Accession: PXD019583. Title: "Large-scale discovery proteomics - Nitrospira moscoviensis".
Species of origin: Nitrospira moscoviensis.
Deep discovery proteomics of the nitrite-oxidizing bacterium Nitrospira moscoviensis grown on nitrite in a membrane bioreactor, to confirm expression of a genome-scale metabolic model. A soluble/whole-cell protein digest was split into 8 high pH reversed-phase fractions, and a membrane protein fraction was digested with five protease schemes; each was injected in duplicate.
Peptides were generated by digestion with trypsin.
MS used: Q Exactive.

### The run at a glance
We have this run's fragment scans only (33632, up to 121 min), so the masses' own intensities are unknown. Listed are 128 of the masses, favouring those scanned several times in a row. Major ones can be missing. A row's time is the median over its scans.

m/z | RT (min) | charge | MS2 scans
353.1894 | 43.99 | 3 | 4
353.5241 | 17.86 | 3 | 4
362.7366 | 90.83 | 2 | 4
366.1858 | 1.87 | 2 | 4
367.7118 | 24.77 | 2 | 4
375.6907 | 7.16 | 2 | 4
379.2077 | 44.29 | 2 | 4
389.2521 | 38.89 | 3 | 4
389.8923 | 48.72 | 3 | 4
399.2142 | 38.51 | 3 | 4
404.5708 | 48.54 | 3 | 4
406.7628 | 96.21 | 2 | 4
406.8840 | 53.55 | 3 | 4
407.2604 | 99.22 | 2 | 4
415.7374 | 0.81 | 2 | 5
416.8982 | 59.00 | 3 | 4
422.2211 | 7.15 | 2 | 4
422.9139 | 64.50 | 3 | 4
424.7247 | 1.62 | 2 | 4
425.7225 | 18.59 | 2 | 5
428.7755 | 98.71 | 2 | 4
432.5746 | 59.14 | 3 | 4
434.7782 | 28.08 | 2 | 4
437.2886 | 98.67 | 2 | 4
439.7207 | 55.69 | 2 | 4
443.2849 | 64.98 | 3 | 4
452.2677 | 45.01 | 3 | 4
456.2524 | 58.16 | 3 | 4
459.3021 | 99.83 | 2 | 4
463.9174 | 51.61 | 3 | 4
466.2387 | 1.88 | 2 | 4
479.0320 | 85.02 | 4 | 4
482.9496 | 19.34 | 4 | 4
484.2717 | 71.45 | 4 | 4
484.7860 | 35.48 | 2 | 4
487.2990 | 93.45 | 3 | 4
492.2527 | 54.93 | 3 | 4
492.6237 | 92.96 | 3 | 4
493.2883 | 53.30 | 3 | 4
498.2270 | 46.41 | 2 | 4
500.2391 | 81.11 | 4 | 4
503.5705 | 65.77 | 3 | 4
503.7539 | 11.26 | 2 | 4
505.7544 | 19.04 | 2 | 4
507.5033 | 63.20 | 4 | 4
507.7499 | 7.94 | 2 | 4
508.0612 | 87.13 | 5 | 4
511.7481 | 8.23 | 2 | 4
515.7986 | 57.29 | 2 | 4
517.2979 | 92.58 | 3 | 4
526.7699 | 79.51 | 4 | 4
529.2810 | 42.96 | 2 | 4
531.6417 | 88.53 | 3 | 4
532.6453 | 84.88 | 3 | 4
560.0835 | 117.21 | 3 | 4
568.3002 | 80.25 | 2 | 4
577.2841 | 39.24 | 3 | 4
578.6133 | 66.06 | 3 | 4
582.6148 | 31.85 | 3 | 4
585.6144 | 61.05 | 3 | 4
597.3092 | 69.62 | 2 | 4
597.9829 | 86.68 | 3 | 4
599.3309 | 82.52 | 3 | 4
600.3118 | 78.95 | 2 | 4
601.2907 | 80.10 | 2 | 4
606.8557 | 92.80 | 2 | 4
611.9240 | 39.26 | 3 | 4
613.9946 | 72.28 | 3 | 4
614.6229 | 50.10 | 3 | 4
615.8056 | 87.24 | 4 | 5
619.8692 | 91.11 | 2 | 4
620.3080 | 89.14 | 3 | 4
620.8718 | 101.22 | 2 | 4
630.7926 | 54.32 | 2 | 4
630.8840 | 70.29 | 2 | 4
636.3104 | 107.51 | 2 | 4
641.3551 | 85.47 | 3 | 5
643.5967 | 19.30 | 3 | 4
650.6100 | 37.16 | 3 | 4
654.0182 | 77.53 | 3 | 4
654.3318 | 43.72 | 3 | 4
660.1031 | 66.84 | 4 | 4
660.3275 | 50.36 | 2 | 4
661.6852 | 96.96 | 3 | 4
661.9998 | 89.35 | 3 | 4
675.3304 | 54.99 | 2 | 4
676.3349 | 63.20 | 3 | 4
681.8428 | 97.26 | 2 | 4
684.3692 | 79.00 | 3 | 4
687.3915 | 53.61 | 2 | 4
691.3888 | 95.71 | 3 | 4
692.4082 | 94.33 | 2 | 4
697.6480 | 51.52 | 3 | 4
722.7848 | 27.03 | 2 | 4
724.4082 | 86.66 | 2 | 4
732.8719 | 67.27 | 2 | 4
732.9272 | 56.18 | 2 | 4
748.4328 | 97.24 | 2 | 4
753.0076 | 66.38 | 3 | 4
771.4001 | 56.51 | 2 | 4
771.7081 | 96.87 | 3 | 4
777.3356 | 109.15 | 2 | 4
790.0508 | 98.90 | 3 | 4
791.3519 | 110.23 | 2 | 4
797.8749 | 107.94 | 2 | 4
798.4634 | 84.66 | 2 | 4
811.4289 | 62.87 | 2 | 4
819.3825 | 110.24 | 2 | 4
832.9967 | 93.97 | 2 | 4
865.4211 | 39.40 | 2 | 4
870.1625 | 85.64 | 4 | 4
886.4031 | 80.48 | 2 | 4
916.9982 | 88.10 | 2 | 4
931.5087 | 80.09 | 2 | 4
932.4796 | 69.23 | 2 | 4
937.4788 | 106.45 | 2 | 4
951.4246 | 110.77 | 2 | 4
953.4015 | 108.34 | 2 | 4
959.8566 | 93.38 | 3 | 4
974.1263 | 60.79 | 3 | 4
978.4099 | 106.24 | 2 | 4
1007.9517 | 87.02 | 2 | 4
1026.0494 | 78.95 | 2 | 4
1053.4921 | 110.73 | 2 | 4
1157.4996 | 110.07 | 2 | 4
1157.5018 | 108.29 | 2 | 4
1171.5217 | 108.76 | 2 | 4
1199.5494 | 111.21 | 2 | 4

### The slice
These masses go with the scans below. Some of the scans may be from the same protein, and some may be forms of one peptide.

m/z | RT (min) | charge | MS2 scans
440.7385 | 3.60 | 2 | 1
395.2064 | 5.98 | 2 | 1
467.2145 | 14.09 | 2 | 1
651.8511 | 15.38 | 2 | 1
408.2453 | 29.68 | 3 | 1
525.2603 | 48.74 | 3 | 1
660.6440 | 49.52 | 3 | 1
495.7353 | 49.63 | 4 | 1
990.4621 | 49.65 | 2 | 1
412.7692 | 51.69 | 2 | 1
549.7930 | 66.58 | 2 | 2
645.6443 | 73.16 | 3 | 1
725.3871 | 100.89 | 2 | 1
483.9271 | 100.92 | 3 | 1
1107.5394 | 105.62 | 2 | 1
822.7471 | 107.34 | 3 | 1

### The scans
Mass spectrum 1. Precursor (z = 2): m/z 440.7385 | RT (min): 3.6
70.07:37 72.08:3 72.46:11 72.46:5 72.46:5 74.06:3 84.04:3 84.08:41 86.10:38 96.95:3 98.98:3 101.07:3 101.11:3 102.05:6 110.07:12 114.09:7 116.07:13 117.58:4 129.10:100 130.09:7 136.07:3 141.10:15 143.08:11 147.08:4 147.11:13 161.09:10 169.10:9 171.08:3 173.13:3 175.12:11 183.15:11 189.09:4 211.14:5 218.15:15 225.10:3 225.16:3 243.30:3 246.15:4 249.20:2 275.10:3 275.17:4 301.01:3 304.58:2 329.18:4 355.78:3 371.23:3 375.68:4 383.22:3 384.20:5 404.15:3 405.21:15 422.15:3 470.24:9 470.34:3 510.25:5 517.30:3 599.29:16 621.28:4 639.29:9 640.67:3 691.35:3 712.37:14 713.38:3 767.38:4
Peak identities: imm. E-H2O (84.04), imm. K-NH3 (84.08), imm. L/I (86.10), imm. K (101.11), imm. E (102.05), y1-H2O (129.10), y1-NH3 (130.09), imm. Y (136.07), y1 (147.11), y2 (218.15), b2-NH3 (225.16), y3-H2O (329.18), b3 (371.23), y6-NH3++ (375.68), y6++ (384.20), internal EYE (422.15), y4 (510.25), y5-H2O (621.28), y5 (639.29), y6 (767.38)
Peptide: LKEYEAK
P(correct): 99%

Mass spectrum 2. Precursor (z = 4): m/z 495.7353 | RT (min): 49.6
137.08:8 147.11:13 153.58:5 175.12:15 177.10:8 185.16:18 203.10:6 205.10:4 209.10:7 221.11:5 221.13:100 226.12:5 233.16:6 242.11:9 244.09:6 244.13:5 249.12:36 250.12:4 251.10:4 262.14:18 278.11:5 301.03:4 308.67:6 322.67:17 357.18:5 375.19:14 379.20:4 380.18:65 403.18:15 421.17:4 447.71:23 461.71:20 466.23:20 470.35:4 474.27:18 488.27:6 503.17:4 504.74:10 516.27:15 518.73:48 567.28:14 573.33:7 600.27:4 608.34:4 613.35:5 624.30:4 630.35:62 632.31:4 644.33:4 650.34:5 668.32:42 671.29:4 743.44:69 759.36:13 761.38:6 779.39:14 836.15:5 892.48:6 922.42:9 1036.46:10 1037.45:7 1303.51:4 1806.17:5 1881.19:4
Peak identities: y1 (147.11), b2 (209.10), y2-H2O (244.13), y2 (262.14), b6++ (322.67), internal IQD (357.18), b7++ (380.18), b4 (403.18), internal TGFD (421.17), b8++ (461.71), y4 (466.23), a5 (488.27), b5 (516.27), b9++ (518.73), y5 (567.28), b10++ (600.27), b6 (644.33), y6 (668.32), b7 (759.36), b8 (922.42), b9 (1036.46)
Peptide: HAGHIQDYNYITTGFDK
P(correct): 99%

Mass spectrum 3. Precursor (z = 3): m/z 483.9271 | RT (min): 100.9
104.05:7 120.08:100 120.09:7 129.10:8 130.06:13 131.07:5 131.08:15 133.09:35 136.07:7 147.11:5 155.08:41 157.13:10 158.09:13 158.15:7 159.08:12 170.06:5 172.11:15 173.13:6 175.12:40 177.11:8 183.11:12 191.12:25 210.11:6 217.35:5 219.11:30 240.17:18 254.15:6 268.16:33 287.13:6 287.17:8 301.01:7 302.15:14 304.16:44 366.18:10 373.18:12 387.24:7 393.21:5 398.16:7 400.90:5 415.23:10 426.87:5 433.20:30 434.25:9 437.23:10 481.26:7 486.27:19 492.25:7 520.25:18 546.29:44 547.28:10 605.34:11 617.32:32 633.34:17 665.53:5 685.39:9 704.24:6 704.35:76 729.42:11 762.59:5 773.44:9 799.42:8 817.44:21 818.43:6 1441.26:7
Peak identities: imm. F (120.08), internal SA-CO (131.08), internal PG (155.08), y1-NH3 (158.09), internal SA (159.08), y1 (175.12), a2 (191.12), b2 (219.11), internal PGI (268.16), y2-NH3 (287.13), internal FPG (302.15), y2 (304.16), b3 (366.18), internal AFPG (373.18), internal FPGI (415.23), y3 (433.20), b5 (520.25), y4 (546.29), a6 (605.34), y5 (617.32), b6 (633.34), y6 (704.35), y7-H2O (799.42), y7 (817.44)
Peptide: FAFPGILSALEER
P(correct): 99%

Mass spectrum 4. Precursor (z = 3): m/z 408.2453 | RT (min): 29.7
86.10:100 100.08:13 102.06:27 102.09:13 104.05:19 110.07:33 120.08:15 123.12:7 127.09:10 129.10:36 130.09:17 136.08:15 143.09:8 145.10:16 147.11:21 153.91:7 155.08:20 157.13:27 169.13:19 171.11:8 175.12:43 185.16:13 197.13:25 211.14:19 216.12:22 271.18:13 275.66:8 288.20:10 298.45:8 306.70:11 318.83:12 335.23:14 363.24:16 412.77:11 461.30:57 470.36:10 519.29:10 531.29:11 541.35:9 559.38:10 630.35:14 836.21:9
Peak identities: imm. L/I (86.10), imm. E (102.06), a2 (145.10), b2-H2O (155.08), y1 (175.12), y4++ (271.18), y5++ (306.70), y6++ (363.24), y7++ (412.77), y8++ (461.30), y4 (541.35)
Peptide: ATEPVLAPIRR
P(correct): 99%

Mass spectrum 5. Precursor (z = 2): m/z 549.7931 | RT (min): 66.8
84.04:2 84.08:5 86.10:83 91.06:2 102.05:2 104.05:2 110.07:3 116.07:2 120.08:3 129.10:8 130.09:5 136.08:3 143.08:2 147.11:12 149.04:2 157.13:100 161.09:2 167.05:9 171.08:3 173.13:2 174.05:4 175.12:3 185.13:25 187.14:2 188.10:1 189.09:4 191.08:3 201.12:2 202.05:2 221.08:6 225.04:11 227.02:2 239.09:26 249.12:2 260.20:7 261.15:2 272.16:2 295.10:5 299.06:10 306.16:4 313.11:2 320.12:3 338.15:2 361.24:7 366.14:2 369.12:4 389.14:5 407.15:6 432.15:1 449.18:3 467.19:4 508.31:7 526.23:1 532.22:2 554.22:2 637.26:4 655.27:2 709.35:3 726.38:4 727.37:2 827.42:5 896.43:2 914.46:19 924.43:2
Peak identities: none
Peptide: unassigned

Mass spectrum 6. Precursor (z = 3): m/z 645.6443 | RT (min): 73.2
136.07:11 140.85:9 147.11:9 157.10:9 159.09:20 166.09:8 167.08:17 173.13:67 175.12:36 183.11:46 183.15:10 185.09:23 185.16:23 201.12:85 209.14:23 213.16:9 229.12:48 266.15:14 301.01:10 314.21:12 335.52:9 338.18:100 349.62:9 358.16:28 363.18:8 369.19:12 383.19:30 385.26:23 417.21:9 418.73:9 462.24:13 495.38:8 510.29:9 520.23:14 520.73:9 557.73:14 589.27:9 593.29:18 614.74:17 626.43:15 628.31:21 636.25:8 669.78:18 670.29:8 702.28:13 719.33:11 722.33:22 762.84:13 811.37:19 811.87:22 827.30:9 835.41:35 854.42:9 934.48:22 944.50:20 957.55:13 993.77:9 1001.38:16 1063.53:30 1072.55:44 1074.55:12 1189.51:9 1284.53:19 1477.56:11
Peak identities: imm. Y (136.07), imm. W (159.09), a2 (173.13), y1 (175.12), b2-H2O (183.11), b2 (201.12), b3 (314.21), y2 (338.18), y7++ (520.23), y10++ (669.78), y11++ (719.33), y12++ (762.84), y13++ (811.37), y13++ isotope (811.87)
Peptide: SLLPSVPSDWRDEDYR
P(correct): 99%

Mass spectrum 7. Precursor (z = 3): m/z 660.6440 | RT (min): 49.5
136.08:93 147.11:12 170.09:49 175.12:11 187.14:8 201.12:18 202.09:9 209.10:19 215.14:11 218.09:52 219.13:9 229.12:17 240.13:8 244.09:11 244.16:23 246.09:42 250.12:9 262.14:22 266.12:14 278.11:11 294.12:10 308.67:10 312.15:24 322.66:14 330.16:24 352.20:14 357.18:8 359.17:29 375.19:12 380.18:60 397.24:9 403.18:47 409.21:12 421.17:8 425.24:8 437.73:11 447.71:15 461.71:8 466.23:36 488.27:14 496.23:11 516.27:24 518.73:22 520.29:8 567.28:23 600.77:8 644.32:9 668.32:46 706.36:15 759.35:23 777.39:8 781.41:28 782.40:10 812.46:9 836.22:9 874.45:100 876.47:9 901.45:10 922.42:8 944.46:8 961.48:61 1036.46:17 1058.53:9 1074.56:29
Same neutral mass as scan 2, in a different charge state and at about the same time. Recurring here: scan 2's b8++, b9, b9++, y1, y2, y4, y5 and y6.
Peak identities: imm. Y (136.08), y1 (147.11), internal IT-CO (187.14), b4++ (202.09), b2 (209.10), internal IT (215.14), internal QD (244.09), internal YN-CO (250.12), y2 (262.14), b3 (266.12), internal YN (278.11), b6++ (322.66), internal IQD (357.18), a4 (375.19), b7++ (380.18), b4 (403.18), y3 (409.21), internal TGFD (421.17), b8++ (461.71), y4 (466.23), a5 (488.27), b5 (516.27), b9++ (518.73), y5 (567.28), b6 (644.32), y6 (668.32), b7 (759.35), y7 (781.41), b8 (922.42), y8 (944.46), b9 (1036.46), y9 (1058.53)
Peptide: HAGHIQDYNYITTGFDK
P(correct): 99%

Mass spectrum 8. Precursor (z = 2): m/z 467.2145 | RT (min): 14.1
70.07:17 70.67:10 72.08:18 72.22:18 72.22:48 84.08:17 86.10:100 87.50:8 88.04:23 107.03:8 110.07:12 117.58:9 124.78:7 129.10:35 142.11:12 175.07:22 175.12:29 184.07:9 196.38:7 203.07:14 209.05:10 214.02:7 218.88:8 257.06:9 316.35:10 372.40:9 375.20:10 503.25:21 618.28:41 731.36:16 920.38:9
Peak identities: imm. L/I (86.10), a1 (88.04), a2 (175.07), y1 (175.12), b2 (203.07), y3 (375.20), y4 (503.25), y5 (618.28), y6 (731.36)
Peptide: DSLDQAER
P(correct): 99%

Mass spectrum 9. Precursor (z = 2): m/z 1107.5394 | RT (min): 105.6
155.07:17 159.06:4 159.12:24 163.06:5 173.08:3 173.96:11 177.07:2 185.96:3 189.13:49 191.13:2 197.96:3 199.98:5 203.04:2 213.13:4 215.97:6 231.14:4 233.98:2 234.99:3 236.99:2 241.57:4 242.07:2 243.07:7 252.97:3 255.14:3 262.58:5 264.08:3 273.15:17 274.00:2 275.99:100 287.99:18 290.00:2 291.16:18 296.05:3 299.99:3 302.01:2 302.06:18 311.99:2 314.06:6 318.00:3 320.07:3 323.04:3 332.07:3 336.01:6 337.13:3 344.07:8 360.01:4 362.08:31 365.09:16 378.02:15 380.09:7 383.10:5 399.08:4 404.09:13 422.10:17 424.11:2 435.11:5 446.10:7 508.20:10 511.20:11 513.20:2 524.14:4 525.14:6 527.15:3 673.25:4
Peak identities: none
Peptide: no reliable match

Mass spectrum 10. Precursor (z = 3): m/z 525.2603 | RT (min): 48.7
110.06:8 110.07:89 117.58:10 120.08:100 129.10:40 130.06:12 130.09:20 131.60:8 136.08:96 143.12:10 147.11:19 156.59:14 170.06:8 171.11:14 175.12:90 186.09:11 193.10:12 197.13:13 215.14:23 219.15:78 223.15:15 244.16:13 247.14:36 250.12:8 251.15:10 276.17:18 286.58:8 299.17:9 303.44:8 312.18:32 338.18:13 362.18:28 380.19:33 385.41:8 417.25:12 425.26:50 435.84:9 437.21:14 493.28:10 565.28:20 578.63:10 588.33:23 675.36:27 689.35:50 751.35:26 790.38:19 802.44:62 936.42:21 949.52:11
Peak identities: imm. H (110.07), imm. Y (136.08), internal IG-CO (143.12), y2++ (156.59), internal IG (171.11), y1 (175.12), a2 (215.14), internal IH-CO (223.15), b4++ (247.14), internal IH (251.15), y2 (312.18), y5++ (338.18), b3-H2O (362.18), b3 (380.19), y3 (425.26), b4 (493.28), y4 (588.33), y5 (675.36), y6 (790.38)
Peptide: EIHIGYADSYIHR
P(correct): 99%

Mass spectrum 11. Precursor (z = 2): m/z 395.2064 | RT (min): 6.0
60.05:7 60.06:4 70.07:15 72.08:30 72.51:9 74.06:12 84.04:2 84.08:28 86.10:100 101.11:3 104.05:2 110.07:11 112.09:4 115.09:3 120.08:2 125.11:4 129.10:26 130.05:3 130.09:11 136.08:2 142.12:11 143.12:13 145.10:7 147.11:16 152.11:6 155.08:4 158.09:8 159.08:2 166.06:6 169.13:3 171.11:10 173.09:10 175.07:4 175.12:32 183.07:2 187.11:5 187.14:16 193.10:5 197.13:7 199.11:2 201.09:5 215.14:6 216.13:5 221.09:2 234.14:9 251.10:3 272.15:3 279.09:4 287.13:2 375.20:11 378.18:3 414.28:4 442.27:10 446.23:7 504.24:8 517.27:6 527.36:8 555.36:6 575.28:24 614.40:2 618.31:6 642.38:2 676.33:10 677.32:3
Peak identities: imm. T (74.06), imm. E-H2O (84.04), imm. L/I (86.10), imm. R-NH3 (112.09), y1-NH3 (158.09), y1 (175.12), a2 (187.14), b2-H2O (197.13), b2 (215.14), y2-NH3 (287.13), y3 (375.20), y4 (504.24), y5 (575.28), y6 (676.33)
Peptide: LTAEAER
P(correct): 99%

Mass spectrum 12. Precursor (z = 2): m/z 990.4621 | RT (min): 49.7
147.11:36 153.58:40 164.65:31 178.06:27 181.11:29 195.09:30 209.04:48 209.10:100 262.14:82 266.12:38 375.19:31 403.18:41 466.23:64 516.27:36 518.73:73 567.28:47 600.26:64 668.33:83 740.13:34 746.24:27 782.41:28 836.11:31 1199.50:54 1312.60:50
The same neutral mass as scan 7, in a different charge state and at about the same time. The peaks in common include scan 7's b4, b5, b9++, y1, y2, y4, y5 and y6.
Peak identities: y1 (147.11), a2 (181.11), internal GH (195.09), b2 (209.10), y2 (262.14), b3 (266.12), a4 (375.19), b4 (403.18), y4 (466.23), b5 (516.27), b9++ (518.73), y5 (567.28), b10++ (600.26), y6 (668.33), b10 (1199.50), b11 (1312.60)
Peptide: HAGHIQDYNYITTGFDK
P(correct): 99%

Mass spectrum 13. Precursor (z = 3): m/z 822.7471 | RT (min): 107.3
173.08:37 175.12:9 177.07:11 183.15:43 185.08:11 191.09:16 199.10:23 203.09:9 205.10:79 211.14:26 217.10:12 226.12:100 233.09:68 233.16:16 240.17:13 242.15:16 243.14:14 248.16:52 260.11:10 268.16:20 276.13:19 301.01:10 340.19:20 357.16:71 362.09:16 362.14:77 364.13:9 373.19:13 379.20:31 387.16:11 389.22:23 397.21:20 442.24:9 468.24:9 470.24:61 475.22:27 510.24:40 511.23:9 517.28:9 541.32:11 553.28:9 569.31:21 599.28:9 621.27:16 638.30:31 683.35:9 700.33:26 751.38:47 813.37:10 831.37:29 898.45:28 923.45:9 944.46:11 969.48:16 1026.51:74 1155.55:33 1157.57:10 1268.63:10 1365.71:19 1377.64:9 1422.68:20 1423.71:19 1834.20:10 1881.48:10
Peak identities: none
Peptide: no reliable match

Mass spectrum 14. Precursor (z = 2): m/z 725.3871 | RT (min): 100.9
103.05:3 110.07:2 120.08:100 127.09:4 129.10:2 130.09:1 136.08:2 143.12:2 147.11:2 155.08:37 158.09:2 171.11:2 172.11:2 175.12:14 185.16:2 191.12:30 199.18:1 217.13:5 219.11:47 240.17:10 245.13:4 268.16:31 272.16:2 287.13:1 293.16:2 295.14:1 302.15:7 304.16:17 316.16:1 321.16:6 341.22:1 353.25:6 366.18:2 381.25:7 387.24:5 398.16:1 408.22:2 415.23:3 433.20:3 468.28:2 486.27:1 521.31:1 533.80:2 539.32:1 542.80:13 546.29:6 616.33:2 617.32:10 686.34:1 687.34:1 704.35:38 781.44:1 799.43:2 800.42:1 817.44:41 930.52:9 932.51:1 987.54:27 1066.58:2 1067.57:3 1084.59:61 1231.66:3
Same neutral mass as scan 3, in a different charge state and at about the same time. Shared peaks include that scan's b3, y1, y2, y3, y4, y5, y6 and y7.
Peak identities: imm. F (120.08), internal PG-CO (127.09), internal GI-CO (143.12), internal PG (155.08), y1-NH3 (158.09), internal GI (171.11), y1 (175.12), a2 (191.12), internal FP-CO (217.13), b2 (219.11), internal FP (245.13), internal PGI (268.16), internal LSA (272.16), y2-NH3 (287.13), internal FPG (302.15), y2 (304.16), internal AFP (316.16), b3 (366.18), internal PGIL (381.25), internal FPGI (415.23), y3 (433.20), internal PGILS (468.28), y10-H2O++ (533.80), y10++ (542.80), y4 (546.29), y11++ (616.33), y5 (617.32), y6-H2O (686.34), y6 (704.35), y7-H2O (799.43), y7 (817.44), y8 (930.52), y9 (987.54), y10-H2O (1066.58), y10-NH3 (1067.57), y10 (1084.59), y11 (1231.66)
Peptide: FAFPGILSALEER
P(correct): 99%

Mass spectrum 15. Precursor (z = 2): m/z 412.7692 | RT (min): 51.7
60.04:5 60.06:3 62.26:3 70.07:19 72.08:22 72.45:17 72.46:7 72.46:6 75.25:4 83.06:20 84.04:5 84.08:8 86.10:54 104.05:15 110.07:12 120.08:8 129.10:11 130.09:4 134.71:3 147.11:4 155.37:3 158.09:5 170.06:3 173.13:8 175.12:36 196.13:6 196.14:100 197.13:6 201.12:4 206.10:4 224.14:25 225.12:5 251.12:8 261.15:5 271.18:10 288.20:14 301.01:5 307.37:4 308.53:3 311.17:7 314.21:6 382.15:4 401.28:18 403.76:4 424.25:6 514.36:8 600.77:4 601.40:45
Peak identities: imm. P (70.07), imm. V (72.08), imm. L/I (86.10), a2 (129.10), y1-NH3 (158.09), y1 (175.12), y2-NH3 (271.18), y2 (288.20), b4 (311.17), y3 (401.28), precursor-H2O++ (403.76), b5 (424.25), y4 (514.36)
Peptide: GVGPLILR
P(correct): 98%

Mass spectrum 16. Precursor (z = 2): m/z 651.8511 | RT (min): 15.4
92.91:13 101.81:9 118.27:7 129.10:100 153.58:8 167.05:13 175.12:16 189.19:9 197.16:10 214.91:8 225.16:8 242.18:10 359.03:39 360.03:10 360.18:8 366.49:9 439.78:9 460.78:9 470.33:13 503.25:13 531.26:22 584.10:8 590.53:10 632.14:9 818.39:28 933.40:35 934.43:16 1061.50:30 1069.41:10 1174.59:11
Peak identities: y1 (175.12), b2-NH3 (225.16), b2 (242.18), y4 (503.25), y9++ (531.26), y7 (818.39), y8 (933.40), y9 (1061.50), y10 (1174.59)
Peptide: KIKDSLDQAER
P(correct): 99%

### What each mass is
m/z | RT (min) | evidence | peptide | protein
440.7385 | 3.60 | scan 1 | LKEYEAK | atpF
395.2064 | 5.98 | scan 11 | LTAEAER | atpF
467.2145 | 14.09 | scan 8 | DSLDQAER | atpF
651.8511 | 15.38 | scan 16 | KIKDSLDQAER | atpF
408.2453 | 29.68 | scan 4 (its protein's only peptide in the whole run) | ATEPVLAPIRR | YggT family protein (A0A0K2G7Y5) (rests on one peptide)
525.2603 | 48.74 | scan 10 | EIHIGYADSYIHR | Indoleamine 2,3-dioxygenase (A0A0K2G855)
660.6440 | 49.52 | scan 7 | HAGHIQDYNYITTGFDK | DUF5069 domain-containing protein (A0A0K2GGM7)
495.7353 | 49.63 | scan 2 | HAGHIQDYNYITTGFDK | DUF5069 domain-containing protein (A0A0K2GGM7)
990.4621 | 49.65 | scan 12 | HAGHIQDYNYITTGFDK | DUF5069 domain-containing protein (A0A0K2GGM7)
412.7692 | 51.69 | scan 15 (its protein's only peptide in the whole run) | GVGPLILR | Uncharacterized protein (A0A0K2GI63) (rests on one peptide)
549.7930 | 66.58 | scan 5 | unknown | -
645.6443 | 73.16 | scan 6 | SLLPSVPSDWRDEDYR | Indoleamine 2,3-dioxygenase (A0A0K2G855)
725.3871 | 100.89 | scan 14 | FAFPGILSALEER | atpF
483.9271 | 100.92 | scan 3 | FAFPGILSALEER | atpF
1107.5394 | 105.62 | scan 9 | unknown | -
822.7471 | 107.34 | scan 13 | unknown | -

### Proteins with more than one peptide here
- Scans 1, 3, 8, 11, 14 and 16: 5 peptides of ATP synthase subunit b (atpF, A0A0K2GI75). These scans cover residues 30-42, 45-55, 64-70 and 100-106 of its 168 residues.
- Scans 6 and 10: 2 peptides of Indoleamine 2,3-dioxygenase (NITMOv2_0702, A0A0K2G855). These scans cover residues 62-77 and 352-364 of its 402 residues.